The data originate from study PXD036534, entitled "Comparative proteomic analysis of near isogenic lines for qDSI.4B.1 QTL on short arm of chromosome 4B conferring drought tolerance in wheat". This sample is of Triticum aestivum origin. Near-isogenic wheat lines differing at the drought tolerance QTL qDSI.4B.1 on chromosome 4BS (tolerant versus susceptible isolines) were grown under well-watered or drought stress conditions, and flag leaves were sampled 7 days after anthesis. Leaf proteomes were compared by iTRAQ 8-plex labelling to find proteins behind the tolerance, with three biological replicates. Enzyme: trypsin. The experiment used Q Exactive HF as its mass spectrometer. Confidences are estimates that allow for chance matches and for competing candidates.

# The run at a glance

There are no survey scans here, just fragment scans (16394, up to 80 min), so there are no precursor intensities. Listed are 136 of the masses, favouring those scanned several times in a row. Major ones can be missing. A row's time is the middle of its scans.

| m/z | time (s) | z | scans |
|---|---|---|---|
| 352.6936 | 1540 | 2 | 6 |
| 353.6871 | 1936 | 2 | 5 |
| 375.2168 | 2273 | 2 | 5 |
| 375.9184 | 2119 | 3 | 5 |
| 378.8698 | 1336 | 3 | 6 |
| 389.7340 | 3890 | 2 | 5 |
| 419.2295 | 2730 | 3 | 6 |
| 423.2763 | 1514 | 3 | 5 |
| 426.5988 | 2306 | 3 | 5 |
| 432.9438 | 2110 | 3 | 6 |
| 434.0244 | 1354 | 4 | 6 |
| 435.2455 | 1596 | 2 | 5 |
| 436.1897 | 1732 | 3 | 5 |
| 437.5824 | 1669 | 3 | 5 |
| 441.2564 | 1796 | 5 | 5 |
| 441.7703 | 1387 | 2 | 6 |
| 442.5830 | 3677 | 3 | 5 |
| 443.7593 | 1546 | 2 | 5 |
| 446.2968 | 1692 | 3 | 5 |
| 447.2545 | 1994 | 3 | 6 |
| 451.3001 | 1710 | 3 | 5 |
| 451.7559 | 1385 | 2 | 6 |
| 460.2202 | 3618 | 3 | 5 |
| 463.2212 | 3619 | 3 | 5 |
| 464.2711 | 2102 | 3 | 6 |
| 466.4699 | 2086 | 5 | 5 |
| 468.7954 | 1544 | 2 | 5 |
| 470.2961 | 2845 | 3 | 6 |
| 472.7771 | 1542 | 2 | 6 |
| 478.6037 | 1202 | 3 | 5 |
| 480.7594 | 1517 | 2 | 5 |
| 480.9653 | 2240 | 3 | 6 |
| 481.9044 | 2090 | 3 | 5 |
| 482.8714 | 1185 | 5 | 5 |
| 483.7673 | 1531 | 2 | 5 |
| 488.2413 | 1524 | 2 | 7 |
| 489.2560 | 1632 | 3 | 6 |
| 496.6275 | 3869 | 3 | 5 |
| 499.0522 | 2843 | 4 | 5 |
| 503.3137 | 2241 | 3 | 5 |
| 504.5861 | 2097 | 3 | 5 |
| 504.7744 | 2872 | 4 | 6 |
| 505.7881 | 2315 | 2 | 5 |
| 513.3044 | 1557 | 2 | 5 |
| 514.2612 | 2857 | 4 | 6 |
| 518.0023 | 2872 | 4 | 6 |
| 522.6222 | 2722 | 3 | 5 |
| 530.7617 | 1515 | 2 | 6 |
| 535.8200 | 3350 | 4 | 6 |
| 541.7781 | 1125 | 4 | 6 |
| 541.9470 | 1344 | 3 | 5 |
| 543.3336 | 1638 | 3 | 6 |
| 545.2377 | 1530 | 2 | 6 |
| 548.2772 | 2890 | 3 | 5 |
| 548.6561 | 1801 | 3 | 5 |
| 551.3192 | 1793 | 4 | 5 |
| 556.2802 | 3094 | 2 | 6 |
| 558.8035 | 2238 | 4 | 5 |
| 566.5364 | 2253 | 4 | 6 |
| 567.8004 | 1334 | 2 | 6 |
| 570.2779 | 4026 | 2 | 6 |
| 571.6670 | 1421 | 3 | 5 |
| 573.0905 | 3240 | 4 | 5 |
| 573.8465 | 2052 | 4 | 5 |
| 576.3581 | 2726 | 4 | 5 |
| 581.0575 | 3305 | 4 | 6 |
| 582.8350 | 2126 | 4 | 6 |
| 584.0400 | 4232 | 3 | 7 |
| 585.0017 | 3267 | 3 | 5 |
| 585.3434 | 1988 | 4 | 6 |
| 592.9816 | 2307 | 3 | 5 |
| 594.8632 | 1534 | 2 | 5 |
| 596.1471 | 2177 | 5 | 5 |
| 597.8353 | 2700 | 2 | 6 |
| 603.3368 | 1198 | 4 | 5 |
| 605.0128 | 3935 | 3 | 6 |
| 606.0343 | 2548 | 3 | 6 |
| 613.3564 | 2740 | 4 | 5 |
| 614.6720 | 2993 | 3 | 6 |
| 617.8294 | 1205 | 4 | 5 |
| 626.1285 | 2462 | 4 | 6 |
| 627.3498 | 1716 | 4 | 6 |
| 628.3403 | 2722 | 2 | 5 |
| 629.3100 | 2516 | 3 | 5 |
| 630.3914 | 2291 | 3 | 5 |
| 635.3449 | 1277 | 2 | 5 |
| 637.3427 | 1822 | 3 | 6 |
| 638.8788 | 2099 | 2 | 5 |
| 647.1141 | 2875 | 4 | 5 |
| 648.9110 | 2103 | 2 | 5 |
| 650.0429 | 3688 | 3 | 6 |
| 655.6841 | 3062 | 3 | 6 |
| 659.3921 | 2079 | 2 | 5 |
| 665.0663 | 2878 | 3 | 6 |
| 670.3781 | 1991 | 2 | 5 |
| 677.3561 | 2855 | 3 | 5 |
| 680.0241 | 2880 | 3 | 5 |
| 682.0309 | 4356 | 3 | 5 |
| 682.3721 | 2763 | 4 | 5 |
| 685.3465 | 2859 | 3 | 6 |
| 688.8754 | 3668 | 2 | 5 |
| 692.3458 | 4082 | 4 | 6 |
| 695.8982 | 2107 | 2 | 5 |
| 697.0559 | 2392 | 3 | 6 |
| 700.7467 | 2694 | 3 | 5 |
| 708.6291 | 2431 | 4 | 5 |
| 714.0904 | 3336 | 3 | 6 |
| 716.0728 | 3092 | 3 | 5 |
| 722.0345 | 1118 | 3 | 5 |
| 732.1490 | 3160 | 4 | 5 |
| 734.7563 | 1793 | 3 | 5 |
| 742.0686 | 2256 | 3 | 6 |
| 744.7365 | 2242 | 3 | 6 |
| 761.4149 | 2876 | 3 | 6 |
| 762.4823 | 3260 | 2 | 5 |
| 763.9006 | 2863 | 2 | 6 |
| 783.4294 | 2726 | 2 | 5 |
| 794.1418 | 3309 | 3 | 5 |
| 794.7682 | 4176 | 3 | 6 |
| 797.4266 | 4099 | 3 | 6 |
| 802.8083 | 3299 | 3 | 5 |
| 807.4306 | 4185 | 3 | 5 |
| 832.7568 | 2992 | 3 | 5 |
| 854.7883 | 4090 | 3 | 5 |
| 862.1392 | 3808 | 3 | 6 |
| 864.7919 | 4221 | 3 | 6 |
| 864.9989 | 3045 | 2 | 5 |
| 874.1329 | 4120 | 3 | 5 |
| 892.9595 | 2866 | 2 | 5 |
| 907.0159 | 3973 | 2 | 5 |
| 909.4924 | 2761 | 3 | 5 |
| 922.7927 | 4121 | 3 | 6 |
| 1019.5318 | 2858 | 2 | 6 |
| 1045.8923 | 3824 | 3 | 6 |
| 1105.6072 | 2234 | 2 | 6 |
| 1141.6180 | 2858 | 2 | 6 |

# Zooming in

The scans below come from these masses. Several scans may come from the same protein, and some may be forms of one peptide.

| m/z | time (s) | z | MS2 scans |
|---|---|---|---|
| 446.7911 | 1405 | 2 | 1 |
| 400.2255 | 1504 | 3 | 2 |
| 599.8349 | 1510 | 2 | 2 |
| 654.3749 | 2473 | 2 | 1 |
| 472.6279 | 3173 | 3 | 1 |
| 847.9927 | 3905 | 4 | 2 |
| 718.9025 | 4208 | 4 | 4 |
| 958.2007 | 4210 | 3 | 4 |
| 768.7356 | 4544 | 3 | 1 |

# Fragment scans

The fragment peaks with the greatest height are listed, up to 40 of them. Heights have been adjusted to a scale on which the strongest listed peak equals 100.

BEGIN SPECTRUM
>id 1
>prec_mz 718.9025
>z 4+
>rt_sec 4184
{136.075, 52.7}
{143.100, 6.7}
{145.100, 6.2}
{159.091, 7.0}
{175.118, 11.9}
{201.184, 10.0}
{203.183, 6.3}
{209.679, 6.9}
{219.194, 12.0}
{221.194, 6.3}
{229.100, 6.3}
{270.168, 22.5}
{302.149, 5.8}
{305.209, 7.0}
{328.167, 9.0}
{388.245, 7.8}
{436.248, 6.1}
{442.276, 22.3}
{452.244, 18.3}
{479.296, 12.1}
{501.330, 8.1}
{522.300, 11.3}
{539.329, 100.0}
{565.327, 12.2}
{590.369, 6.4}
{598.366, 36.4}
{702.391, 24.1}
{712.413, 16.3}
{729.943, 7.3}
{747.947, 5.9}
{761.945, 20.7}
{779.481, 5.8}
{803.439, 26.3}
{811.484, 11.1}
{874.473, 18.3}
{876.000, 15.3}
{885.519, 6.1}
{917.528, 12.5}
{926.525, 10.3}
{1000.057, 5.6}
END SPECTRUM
Assignment: [+304.2054]-M[+15.9949]IPTK[+304.2054]PMVVETFATYPPLGR
Certainty: 99%
From: Elongation factor 1-alpha (TEF1, Q03033)
Labelled peaks: 175.12 y(1) +R; 442.28 y(4) +PLG; 539.33 y(5) +P; 270.17 y(5)²⁺; 702.39 y(6) +Y; 803.44 y(7) +T; 874.47 y(8) +A; 452.24 b(1) +[+304.2054]-M[+15.9949]; 565.33 b(2) +I; 598.37 b(5)²⁺ +PTK[+304.2054]; 712.41 b(7)²⁺ +PM; 761.95 b(8)²⁺ +V; 811.48 b(9)²⁺ +V; 876.00 b(10)²⁺ +E; 926.53 b(11)²⁺ +T; 1000.06 b(12)²⁺ +F; 522.30 y(5)-NH3; 501.33 b(2)-CH4SO; 917.53 b(11)-H2O²⁺; 229.10 int(PM); 328.17 int(PMV); 136.08 immonium Y; 305.21 intact tag

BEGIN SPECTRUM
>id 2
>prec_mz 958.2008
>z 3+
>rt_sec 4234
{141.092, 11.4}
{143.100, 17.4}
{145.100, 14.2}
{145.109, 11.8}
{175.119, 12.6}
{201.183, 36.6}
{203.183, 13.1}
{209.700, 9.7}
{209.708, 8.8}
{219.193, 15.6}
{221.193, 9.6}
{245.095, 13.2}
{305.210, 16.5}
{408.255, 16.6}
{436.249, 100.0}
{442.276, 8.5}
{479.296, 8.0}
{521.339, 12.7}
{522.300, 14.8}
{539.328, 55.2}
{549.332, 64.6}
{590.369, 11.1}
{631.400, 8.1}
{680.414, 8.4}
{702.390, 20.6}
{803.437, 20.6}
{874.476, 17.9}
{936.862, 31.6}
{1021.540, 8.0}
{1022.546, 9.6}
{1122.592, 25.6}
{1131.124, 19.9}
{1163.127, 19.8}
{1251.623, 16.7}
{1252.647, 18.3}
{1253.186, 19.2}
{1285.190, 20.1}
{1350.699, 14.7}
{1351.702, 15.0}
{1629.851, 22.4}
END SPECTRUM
Same neutral mass as scan 1, in a different charge state. A modification may sit on another residue here, which would move the fragments between the two sites. Recurring here: that scan's y(1), y(4), y(5), y(6), y(7) and y(8).
Assignment: [+304.2054]-MIPTK[+304.2054]PM[+15.9949]VVETFATYPPLGR
Certainty: 99%
From: Elongation factor 1-alpha (TEF1, Q03033)
Labelled peaks: 175.12 y(1) +R; 442.28 y(4) +PLG; 539.33 y(5) +P; 702.39 y(6) +Y; 803.44 y(7) +T; 874.48 y(8) +A; 1021.54 y(9) +F; 1122.59 y(10) +T; 1251.62 y(11) +E; 1350.70 y(12) +V; 436.25 b(1) +[+304.2054]-M; 549.33 b(2) +I; 590.37 b(5)²⁺ +PTK[+304.2054]; 522.30 y(5)-NH3; 1629.85 y(15)-CH4SO; 408.26 a(1); 521.34 a(2); 936.86 prec-CH4SO³⁺; 245.10 int(PM[+15.9949]); 305.21 intact tag; 1022.55 y(9) iso1; 1351.70 y(12) iso1

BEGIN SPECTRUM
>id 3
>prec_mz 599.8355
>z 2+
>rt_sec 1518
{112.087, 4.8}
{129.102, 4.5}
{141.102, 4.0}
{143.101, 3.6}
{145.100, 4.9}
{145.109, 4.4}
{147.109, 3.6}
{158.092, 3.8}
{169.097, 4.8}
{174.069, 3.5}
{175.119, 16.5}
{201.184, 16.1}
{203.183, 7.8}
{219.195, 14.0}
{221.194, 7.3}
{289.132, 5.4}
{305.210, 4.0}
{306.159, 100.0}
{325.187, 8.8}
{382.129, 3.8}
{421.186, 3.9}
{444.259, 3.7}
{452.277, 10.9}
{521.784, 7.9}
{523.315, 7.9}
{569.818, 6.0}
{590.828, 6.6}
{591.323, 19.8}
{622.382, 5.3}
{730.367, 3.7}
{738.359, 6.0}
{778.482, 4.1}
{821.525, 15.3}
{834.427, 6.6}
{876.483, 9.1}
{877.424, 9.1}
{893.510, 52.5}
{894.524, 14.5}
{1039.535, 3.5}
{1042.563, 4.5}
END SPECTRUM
Assignment: [+304.2054]-FAVRDMR
Certainty: 99%
From: Elongation factor 1-alpha (TEF1, Q03033)
Labelled peaks: 175.12 y(1) +R; 306.16 y(2) +M; 421.19 y(3) +D; 452.28 b(1) +[+304.2054]-F; 523.32 b(2) +A; 622.38 b(3) +V; 778.48 b(4) +R; 893.51 b(5) +D; 158.09 y(1)-NH3; 289.13 y(2)-NH3; 730.37 y(6)-NH3; 876.48 b(5)-NH3; 590.83 prec-H2O²⁺; 591.32 prec-NH3²⁺; 112.09 immonium R-NH3; 305.21 intact tag

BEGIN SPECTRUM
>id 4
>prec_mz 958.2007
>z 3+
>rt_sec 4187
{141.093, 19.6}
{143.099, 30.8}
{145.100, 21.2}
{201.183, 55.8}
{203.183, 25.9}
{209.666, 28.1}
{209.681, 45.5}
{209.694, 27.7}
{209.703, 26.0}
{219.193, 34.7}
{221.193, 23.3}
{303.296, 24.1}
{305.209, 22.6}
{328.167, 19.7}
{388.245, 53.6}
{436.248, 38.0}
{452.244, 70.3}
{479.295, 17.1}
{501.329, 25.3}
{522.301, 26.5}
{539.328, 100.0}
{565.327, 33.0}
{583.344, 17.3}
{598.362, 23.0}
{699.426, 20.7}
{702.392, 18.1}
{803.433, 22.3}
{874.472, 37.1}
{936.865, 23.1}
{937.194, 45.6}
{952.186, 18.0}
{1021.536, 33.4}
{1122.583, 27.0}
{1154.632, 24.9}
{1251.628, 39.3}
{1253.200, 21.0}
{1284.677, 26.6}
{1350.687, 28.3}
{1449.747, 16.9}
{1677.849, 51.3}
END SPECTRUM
The same precursor as scan 2. A modification may sit on another residue here, which would move the fragments between the two sites. Shared peaks include scan 2's y(5), y(6), y(7), y(8), y(9), y(10), y(11) and y(12).
Assignment: [+304.2054]-M[+15.9949]IPTK[+304.2054]PMVVETFATYPPLGR
Certainty: 99%
From: Elongation factor 1-alpha (TEF1, Q03033)
Labelled peaks: 539.33 y(5); 702.39 y(6) +Y; 803.43 y(7) +T; 874.47 y(8) +A; 1021.54 y(9) +F; 1122.58 y(10) +T; 1251.63 y(11) +E; 1350.69 y(12) +V; 1449.75 y(13) +V; 1677.85 y(15) +PM; 1154.63 y(18)²⁺ +PTK[+304.2054]; 452.24 b(1) +[+304.2054]-M[+15.9949]; 565.33 b(2) +I; 598.36 b(5)²⁺ +PTK[+304.2054]; 522.30 y(5)-NH3; 501.33 b(2)-CH4SO; 699.43 b(4)-CH4SO; 936.87 prec-CH4SO³⁺; 952.19 prec-H2O³⁺; 328.17 int(PMV); 305.21 intact tag; 937.19 prec-CH4SO³⁺ iso1

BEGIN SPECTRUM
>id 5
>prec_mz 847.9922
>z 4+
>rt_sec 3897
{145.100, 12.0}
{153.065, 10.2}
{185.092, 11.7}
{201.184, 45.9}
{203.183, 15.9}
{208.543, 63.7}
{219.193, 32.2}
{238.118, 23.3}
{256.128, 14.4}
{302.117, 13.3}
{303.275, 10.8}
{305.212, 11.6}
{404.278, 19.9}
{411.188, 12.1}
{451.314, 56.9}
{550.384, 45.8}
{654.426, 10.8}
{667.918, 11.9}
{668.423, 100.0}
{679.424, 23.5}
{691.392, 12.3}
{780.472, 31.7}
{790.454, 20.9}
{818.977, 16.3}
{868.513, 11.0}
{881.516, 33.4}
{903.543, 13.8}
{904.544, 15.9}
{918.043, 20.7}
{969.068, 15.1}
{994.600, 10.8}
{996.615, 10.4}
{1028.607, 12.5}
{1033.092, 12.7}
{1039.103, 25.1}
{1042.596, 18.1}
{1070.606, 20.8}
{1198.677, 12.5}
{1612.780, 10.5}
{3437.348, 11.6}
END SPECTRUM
Assignment: [+304.2054]-VETGVIK[+304.2054]PGM[+15.9949]VVTFGPTGLTTEVK[+304.2054]
Certainty: 95%
From: Elongation factor 1-alpha (TEF1, Q03033)
Labelled peaks: 451.31 y(1) +K[+304.2054]; 550.38 y(2) +V; 679.42 y(3) +E; 780.47 y(4) +T; 881.52 y(5) +T; 994.60 y(6) +L; 404.28 b(1) +[+304.2054]-V; 691.39 b(4) +ETG; 790.45 b(5) +V; 903.54 b(6) +I; 668.42 b(7)²⁺ +K[+304.2054]; 818.98 b(10)²⁺ +PGM[+15.9949]; 868.51 b(11)²⁺ +V; 918.04 b(12)²⁺ +V; 1070.61 b(15)²⁺ +TFG; 1033.09 b(14)-H2O²⁺; 238.12 int(GPT-H2O); 256.13 int(GPT); 302.12 int(PGM[+15.9949]); 305.21 intact tag

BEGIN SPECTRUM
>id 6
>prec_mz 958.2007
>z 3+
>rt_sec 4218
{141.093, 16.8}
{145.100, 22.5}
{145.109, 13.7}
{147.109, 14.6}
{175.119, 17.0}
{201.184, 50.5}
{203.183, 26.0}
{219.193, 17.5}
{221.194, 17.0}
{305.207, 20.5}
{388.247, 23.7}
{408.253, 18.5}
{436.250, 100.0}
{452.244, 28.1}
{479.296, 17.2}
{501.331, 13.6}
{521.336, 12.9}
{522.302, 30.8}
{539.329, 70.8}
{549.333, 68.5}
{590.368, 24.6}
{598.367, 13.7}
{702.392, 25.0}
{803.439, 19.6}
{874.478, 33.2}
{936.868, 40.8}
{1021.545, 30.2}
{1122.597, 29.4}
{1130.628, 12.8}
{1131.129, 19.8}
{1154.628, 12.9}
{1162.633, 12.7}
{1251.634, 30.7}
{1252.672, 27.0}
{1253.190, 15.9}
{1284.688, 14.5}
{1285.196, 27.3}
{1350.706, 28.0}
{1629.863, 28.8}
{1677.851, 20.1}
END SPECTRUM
Same precursor as scan 4. A modification may sit on another residue here, which would move the fragments between the two sites. Recurring here: scan 4's y(5), y(6), y(7), y(8), y(9), y(10), y(11) and y(12).
Assignment: [+304.2054]-MIPTK[+304.2054]PM[+15.9949]VVETFATYPPLGR
Certainty: 95%
From: Elongation factor 1-alpha (TEF1, Q03033)
Labelled peaks: 175.12 y(1) +R; 539.33 y(5); 702.39 y(6) +Y; 803.44 y(7) +T; 874.48 y(8) +A; 1021.55 y(9) +F; 1122.60 y(10) +T; 1251.63 y(11) +E; 1350.71 y(12) +V; 1162.63 y(18)²⁺; 436.25 b(1) +[+304.2054]-M; 549.33 b(2) +I; 590.37 b(5)²⁺ +PTK[+304.2054]; 522.30 y(5)-NH3; 1629.86 y(15)-CH4SO; 1130.63 y(18)-CH4SO²⁺; 408.25 a(1); 936.87 prec-CH4SO³⁺; 1131.13 y(18)-CH4SO²⁺ iso1

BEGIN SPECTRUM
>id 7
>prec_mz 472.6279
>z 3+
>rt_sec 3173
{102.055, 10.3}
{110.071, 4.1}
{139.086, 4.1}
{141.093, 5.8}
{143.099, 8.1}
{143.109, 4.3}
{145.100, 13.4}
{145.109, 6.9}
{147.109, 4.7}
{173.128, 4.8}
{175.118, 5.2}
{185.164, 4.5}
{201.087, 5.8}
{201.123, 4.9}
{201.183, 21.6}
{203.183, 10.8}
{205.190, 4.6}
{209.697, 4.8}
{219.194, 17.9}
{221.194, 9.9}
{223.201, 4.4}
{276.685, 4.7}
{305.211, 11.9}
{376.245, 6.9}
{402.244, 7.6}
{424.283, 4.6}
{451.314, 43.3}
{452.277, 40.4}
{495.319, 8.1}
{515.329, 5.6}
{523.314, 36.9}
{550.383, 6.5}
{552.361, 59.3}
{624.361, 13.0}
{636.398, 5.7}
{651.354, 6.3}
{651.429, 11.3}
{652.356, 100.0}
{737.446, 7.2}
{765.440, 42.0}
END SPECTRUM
Assignment: [+304.2054]-FAELVTK[+304.2054]
Certainty: 99%
From: Elongation factor 1-alpha (TEF1, Q03033)
Labelled peaks: 451.31 y(1) +K[+304.2054]; 552.36 y(2) +T; 276.69 y(2)²⁺; 651.43 y(3) +V; 452.28 b(1) +[+304.2054]-F; 523.31 b(2) +A; 652.36 b(3) +E; 765.44 b(4) +L; 424.28 a(1); 495.32 a(2); 624.36 a(3); 737.45 a(4); 173.13 int(VT-CO); 201.09 int(AE); 201.12 int(VT); 102.06 immonium E; 305.21 intact tag

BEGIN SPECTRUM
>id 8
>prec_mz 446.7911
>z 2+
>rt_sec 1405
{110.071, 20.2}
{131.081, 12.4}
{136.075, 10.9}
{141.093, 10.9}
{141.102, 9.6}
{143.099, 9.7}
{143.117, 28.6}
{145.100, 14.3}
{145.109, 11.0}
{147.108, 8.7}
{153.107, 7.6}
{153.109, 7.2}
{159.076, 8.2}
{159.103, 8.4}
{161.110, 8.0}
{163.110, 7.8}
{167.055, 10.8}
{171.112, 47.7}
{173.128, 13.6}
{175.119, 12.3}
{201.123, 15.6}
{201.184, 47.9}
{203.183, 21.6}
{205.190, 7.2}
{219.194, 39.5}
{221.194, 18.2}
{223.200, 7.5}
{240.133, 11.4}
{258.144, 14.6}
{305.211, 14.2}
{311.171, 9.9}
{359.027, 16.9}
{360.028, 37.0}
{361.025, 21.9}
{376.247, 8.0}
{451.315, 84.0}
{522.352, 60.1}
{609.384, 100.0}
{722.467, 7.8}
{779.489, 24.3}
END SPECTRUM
Assignment: no peptide assigned

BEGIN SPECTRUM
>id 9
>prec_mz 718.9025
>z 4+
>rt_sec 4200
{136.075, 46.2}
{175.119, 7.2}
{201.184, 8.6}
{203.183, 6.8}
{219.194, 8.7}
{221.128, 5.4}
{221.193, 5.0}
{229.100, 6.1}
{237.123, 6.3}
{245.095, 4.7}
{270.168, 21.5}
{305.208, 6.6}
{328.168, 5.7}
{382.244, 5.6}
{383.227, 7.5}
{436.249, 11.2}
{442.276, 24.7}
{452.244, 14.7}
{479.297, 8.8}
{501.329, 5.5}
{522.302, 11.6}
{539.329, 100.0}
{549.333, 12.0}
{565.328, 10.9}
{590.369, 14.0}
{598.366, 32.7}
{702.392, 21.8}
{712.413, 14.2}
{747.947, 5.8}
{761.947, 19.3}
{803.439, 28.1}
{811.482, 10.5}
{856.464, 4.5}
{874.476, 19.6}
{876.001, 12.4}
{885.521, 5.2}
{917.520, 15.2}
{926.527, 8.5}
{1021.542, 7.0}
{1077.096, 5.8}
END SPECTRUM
Same precursor as scan 1 and at about the same time. Shared peaks include scan 1's b(11)²⁺, y(1), y(4), y(5), y(5)²⁺, y(6), y(7) and y(8).
Assignment: [+304.2054]-M[+15.9949]IPTK[+304.2054]PMVVETFATYPPLGR
Certainty: 55%
Other possibilities: [+304.2054]-MIPTK[+304.2054]PM[+15.9949]VVETFATYPPLGR 40%
From: Elongation factor 1-alpha (TEF1, Q03033)
Labelled peaks under the best match: 175.12 y(1) +R; 442.28 y(4) +PLG; 539.33 y(5) +P; 270.17 y(5)²⁺; 702.39 y(6) +Y; 803.44 y(7) +T; 874.48 y(8) +A; 1021.54 y(9) +F; 452.24 b(1) +[+304.2054]-M[+15.9949]; 565.33 b(2) +I; 598.37 b(5)²⁺ +PTK[+304.2054]; 712.41 b(7)²⁺ +PM; 761.95 b(8)²⁺ +V; 811.48 b(9)²⁺ +V; 876.00 b(10)²⁺ +E; 926.53 b(11)²⁺ +T; 522.30 y(5)-NH3; 856.46 y(8)-H2O; 501.33 b(2)-CH4SO; 917.52 b(11)-H2O²⁺; 1077.10 b(14)-H2O²⁺; 229.10 int(PM); 328.17 int(PMV); 136.08 immonium Y

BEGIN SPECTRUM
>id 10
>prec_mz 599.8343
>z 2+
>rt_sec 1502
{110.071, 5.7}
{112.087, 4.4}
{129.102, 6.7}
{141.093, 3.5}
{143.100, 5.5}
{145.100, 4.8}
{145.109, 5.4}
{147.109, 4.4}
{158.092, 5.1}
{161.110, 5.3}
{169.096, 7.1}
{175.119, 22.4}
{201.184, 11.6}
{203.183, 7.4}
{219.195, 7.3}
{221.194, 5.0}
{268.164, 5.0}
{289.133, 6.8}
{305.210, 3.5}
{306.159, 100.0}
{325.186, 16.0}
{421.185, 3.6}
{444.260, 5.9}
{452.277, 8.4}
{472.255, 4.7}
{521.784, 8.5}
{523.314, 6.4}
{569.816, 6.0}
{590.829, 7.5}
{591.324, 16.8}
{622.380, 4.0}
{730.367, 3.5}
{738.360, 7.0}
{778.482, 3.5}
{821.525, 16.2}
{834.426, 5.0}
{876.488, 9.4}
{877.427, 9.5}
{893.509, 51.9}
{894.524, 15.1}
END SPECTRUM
Same precursor as scan 3 and at about the same time. Recurring here: that scan's b(1), b(2), b(3), b(4), b(5), y(1), y(2) and y(3).
Assignment: [+304.2054]-FAVRDMR
Certainty: 99%
From: Elongation factor 1-alpha (TEF1, Q03033)
Labelled peaks: 175.12 y(1) +R; 306.16 y(2) +M; 421.19 y(3) +D; 452.28 b(1) +[+304.2054]-F; 523.31 b(2) +A; 622.38 b(3) +V; 778.48 b(4) +R; 893.51 b(5) +D; 158.09 y(1)-NH3; 289.13 y(2)-NH3; 730.37 y(6)-NH3; 876.49 b(5)-NH3; 590.83 prec-H2O²⁺; 591.32 prec-NH3²⁺; 112.09 immonium R-NH3; 305.21 intact tag

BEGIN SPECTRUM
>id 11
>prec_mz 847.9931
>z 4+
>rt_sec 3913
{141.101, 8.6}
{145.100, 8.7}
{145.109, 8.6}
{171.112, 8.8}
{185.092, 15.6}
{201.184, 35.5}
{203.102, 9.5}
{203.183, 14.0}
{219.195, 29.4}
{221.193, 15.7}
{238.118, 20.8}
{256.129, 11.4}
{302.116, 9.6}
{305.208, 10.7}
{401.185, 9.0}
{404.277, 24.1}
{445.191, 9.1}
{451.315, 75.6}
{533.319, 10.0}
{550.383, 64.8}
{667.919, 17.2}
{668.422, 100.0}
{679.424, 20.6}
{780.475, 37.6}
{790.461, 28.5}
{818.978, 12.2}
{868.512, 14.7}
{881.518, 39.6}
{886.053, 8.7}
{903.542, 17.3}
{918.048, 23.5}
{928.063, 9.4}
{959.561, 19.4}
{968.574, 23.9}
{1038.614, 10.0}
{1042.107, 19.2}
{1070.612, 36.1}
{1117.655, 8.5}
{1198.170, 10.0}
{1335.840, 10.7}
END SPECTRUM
The same precursor as scan 5 and at about the same time. Shared peaks include that scan's b(11)²⁺, b(12)²⁺, b(15)²⁺, y(1), y(2), y(3), y(4) and y(5).
Assignment: [+304.2054]-VETGVIK[+304.2054]PGM[+15.9949]VVTFGPTGLTTEVK[+304.2054]
Certainty: 95%
From: Elongation factor 1-alpha (TEF1, Q03033)
Labelled peaks: 451.32 y(1) +K[+304.2054]; 550.38 y(2) +V; 679.42 y(3) +E; 780.48 y(4) +T; 881.52 y(5) +T; 404.28 b(1) +[+304.2054]-V; 533.32 b(2) +E; 790.46 b(5) +TGV; 903.54 b(6) +I; 1335.84 b(7) +K[+304.2054]; 668.42 b(7)²⁺; 818.98 b(10)²⁺ +PGM[+15.9949]; 868.51 b(11)²⁺ +V; 918.05 b(12)²⁺ +V; 968.57 b(13)²⁺ +T; 1042.11 b(14)²⁺ +F; 1070.61 b(15)²⁺ +G; 1198.17 b(18)²⁺ +PTG; 959.56 b(13)-H2O²⁺; 171.11 int(GL); 185.09 int(TT-H2O); 203.10 int(TT); 238.12 int(GPT-H2O); 256.13 int(GPT); 302.12 int(PGM[+15.9949]); 401.19 int(PGM[+15.9949]V)

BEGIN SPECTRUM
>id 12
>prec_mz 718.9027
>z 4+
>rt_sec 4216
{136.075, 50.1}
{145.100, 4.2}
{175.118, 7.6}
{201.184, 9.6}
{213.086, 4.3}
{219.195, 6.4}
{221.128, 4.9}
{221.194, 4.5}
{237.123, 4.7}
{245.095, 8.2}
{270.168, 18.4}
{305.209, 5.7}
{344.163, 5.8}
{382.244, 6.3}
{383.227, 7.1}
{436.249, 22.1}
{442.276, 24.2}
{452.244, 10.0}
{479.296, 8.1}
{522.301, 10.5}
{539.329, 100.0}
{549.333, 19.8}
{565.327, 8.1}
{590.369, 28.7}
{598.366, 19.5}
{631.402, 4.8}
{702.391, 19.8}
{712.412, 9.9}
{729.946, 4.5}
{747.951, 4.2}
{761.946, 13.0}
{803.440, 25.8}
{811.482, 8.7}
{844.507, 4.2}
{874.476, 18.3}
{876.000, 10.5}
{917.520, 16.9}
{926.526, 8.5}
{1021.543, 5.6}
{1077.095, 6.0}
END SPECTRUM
Same precursor as scan 1. A modification may sit on another residue here, which would move the fragments between the two sites. The peaks in common include that scan's b(11)²⁺, y(1), y(4), y(5), y(5)²⁺, y(6), y(7) and y(8).
Assignment: [+304.2054]-MIPTK[+304.2054]PM[+15.9949]VVETFATYPPLGR
Certainty: 90%
Other possibilities: [+304.2054]-M[+15.9949]IPTK[+304.2054]PMVVETFATYPPLGR 5%
From: Elongation factor 1-alpha (TEF1, Q03033)
Labelled peaks under the best match: 175.12 y(1) +R; 442.28 y(4) +PLG; 539.33 y(5) +P; 270.17 y(5)²⁺; 702.39 y(6) +Y; 803.44 y(7) +T; 874.48 y(8) +A; 1021.54 y(9) +F; 436.25 b(1) +[+304.2054]-M; 549.33 b(2) +I; 590.37 b(5)²⁺ +PTK[+304.2054]; 712.41 b(7)²⁺ +PM[+15.9949]; 761.95 b(8)²⁺ +V; 811.48 b(9)²⁺ +V; 876.00 b(10)²⁺ +E; 926.53 b(11)²⁺ +T; 522.30 y(5)-NH3; 917.52 b(11)-H2O²⁺; 1077.10 b(14)-H2O²⁺; 245.10 int(PM[+15.9949]); 344.16 int(PM[+15.9949]V); 631.40 int(PTK[+304.2054]); 136.08 immonium Y

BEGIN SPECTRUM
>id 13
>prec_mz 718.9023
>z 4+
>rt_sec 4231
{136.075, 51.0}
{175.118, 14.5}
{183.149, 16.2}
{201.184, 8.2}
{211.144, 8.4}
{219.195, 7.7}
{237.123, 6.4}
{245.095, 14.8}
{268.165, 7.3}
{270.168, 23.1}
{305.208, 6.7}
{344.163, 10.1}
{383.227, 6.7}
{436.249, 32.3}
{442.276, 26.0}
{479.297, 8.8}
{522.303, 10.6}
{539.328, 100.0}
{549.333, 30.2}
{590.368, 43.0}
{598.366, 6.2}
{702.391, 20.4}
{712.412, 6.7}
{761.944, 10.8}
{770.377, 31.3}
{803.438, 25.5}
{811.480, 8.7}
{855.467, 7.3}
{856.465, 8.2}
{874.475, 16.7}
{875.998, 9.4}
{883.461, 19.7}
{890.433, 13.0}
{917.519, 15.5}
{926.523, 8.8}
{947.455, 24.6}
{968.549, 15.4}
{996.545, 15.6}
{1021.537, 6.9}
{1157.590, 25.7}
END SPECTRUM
The same neutral mass as scan 4, at another charge. A modification may sit on another residue here, which would move the fragments between the two sites. Recurring here: scan 4's y(5), y(6), y(7), y(8) and y(9).
Assignment: [+304.2054]-MIPTK[+304.2054]PM[+15.9949]VVETFATYPPLGR
Certainty: 99%
From: Elongation factor 1-alpha (TEF1, Q03033)
Labelled peaks: 175.12 y(1) +R; 442.28 y(4) +PLG; 539.33 y(5) +P; 270.17 y(5)²⁺; 702.39 y(6) +Y; 803.44 y(7) +T; 874.48 y(8) +A; 1021.54 y(9) +F; 436.25 b(1) +[+304.2054]-M; 549.33 b(2) +I; 590.37 b(5)²⁺ +PTK[+304.2054]; 712.41 b(7)²⁺ +PM[+15.9949]; 761.94 b(8)²⁺ +V; 811.48 b(9)²⁺ +V; 876.00 b(10)²⁺ +E; 926.52 b(11)²⁺ +T; 522.30 y(5)-NH3; 856.47 y(8)-H2O; 917.52 b(11)-H2O²⁺; 183.15 int(IP-CO); 211.14 int(IP); 245.10 int(PM[+15.9949]); 268.17 int(PLG); 344.16 int(PM[+15.9949]V); 136.08 immonium Y; 305.21 intact tag

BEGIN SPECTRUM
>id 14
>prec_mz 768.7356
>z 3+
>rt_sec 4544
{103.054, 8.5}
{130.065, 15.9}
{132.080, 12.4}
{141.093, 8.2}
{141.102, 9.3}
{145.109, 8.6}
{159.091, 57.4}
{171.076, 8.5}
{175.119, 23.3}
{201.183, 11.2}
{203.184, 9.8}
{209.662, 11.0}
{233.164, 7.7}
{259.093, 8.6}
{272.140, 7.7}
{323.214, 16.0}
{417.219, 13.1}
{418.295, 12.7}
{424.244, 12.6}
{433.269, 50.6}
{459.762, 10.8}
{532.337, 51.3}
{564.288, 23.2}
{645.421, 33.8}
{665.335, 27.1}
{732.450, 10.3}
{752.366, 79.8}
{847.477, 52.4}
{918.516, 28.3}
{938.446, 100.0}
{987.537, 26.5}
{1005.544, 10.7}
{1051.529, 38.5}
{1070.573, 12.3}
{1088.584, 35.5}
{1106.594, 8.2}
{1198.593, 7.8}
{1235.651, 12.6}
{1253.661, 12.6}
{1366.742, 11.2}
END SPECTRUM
Assignment: [+304.2054]-QVLSDASTFIWSTFNQR
Certainty: 99%
From: Secretory protein (A0A3B6NKN6)
Labelled peaks: 175.12 y(1) +R; 417.22 y(3) +NQ; 564.29 y(4) +F; 665.34 y(5) +T; 752.37 y(6) +S; 938.45 y(7) +W; 1051.53 y(8) +I; 1198.59 y(9) +F; 433.27 b(1) +[+304.2054]-Q; 532.34 b(2) +V; 645.42 b(3) +L; 732.45 b(4) +S; 847.48 b(5) +D; 918.52 b(6) +A; 1005.54 b(7) +S; 1106.59 b(8) +T; 1253.66 b(9) +F; 1366.74 b(10) +I; 987.54 b(7)-H2O; 1088.58 b(8)-H2O; 1235.65 b(9)-H2O; 159.09 immonium W

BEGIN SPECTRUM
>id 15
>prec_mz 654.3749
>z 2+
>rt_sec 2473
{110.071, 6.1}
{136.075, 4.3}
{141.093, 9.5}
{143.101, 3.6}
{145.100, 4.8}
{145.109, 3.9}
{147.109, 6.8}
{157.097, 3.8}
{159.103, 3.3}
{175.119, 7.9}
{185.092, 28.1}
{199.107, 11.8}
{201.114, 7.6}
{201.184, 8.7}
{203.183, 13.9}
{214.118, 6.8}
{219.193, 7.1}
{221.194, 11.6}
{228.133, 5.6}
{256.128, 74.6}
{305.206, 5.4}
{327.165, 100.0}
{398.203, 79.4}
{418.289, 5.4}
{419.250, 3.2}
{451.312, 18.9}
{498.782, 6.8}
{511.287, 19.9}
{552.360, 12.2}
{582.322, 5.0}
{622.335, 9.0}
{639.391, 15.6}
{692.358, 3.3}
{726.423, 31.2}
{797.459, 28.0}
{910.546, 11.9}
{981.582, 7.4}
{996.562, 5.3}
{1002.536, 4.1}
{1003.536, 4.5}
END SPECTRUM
Assignment: [+42.0106]-AAAAAIASSTK[+304.2054]
Certainty: 50%
Other possibilities: [+42.0106]-AAAAALASSTK[+304.2054] 50%
From: GST N-terminal domain-containing protein (CFC21_062041, A0A3B6JLB4)
Labelled peaks under the best match: 451.31 y(1) +K[+304.2054]; 552.36 y(2) +T; 639.39 y(3) +S; 726.42 y(4) +S; 797.46 y(5) +A; 910.55 y(6) +I; 981.58 y(7) +A; 185.09 b(2) +[+42.0106]-AA; 256.13 b(3) +A; 327.17 b(4) +A; 398.20 b(5) +A; 511.29 b(6) +I; 582.32 b(7) +A; 157.10 a(2); 228.13 a(3); 214.12 int(AAA)

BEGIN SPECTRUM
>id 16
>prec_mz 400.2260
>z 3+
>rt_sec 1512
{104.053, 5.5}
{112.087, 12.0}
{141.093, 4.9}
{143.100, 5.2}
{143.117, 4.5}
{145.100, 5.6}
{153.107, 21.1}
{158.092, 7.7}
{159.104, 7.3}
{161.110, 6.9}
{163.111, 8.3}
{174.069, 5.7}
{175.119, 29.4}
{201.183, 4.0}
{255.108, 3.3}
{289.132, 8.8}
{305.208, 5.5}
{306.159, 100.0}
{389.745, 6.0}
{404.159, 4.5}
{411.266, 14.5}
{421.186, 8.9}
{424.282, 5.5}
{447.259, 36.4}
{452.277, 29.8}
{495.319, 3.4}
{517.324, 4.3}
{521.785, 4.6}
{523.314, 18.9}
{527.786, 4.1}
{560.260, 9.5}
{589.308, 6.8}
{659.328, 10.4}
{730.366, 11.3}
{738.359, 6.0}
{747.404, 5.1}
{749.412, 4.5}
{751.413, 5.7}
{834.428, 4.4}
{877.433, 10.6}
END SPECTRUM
The same neutral mass as scan 3, in a different charge state and at about the same time. The peaks in common include that scan's b(1), b(2), y(1), y(2) and y(3).
Assignment: [+304.2054]-FAVRDMR
Certainty: 99%
From: Elongation factor 1-alpha (TEF1, Q03033)
Labelled peaks: 175.12 y(1) +R; 306.16 y(2) +M; 421.19 y(3) +D; 452.28 b(1) +[+304.2054]-F; 523.31 b(2) +A; 389.75 b(4)²⁺ +VR; 447.26 b(5)²⁺ +D; 158.09 y(1)-NH3; 289.13 y(2)-NH3; 404.16 y(3)-NH3; 560.26 y(4)-NH3; 659.33 y(5)-NH3; 730.37 y(6)-NH3; 424.28 a(1); 495.32 a(2); 104.05 immonium M; 112.09 immonium R-NH3

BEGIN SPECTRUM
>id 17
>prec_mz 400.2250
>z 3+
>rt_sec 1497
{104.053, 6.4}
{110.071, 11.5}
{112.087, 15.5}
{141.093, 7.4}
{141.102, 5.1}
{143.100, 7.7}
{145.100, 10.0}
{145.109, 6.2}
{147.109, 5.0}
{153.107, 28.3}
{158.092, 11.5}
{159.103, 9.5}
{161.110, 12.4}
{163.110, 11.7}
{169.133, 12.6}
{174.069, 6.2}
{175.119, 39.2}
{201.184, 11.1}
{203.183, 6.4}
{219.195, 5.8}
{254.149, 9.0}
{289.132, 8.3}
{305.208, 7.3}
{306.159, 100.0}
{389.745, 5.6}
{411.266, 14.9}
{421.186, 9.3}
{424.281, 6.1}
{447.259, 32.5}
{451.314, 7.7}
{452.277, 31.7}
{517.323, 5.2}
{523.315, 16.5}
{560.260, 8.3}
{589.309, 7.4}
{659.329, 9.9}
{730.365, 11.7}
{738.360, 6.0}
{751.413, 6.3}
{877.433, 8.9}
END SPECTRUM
Same neutral mass as scan 10, at another charge and at about the same time. The peaks in common include scan 10's b(1), b(2), y(1), y(2) and y(3).
Assignment: [+304.2054]-FAVRDMR
Certainty: 98%
From: Elongation factor 1-alpha (TEF1, Q03033)
Labelled peaks: 175.12 y(1) +R; 306.16 y(2) +M; 421.19 y(3) +D; 452.28 b(1) +[+304.2054]-F; 523.32 b(2) +A; 389.75 b(4)²⁺ +VR; 447.26 b(5)²⁺ +D; 158.09 y(1)-NH3; 289.13 y(2)-NH3; 560.26 y(4)-NH3; 659.33 y(5)-NH3; 730.37 y(6)-NH3; 424.28 a(1); 104.05 immonium M; 112.09 immonium R-NH3

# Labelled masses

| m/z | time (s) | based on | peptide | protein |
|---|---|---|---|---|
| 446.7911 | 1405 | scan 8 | no label | - |
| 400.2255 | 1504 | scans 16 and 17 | [+304.2054]-FAVRDMR | TEF1 |
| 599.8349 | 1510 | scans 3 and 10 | [+304.2054]-FAVRDMR | TEF1 |
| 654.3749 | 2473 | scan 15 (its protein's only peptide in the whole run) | [+42.0106]-AAAAAIASSTK[+304.2054] (I or L uncertain) | GST N-terminal domain-containing protein (A0A3B6JLB4) (rests on one peptide) |
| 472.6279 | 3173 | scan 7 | [+304.2054]-FAELVTK[+304.2054] | TEF1 |
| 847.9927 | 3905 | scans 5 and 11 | [+304.2054]-VETGVIK[+304.2054]PGM[+15.9949]VVTFGPTGLTTEVK[+304.2054] | TEF1 |
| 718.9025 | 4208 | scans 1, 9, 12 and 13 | [+304.2054]-M[+15.9949]IPTK[+304.2054]PMVVETFATYPPLGR | TEF1 |
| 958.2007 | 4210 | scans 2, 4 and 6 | [+304.2054]-M[+15.9949]IPTK[+304.2054]PMVVETFATYPPLGR | TEF1 |
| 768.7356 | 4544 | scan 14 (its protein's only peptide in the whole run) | [+304.2054]-QVLSDASTFIWSTFNQR | Secretory protein (A0A3B6NKN6) (rests on one peptide) |

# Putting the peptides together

- Scans 1, 2, 3, 4, 5, 6, 7, 9, 10, 11, 12, 13, 16 and 17: 4 peptides of Elongation factor 1-alpha (TEF1, Q03033). These scans cover residues 255-278, 360-366 and 392-418 of its 447 residues.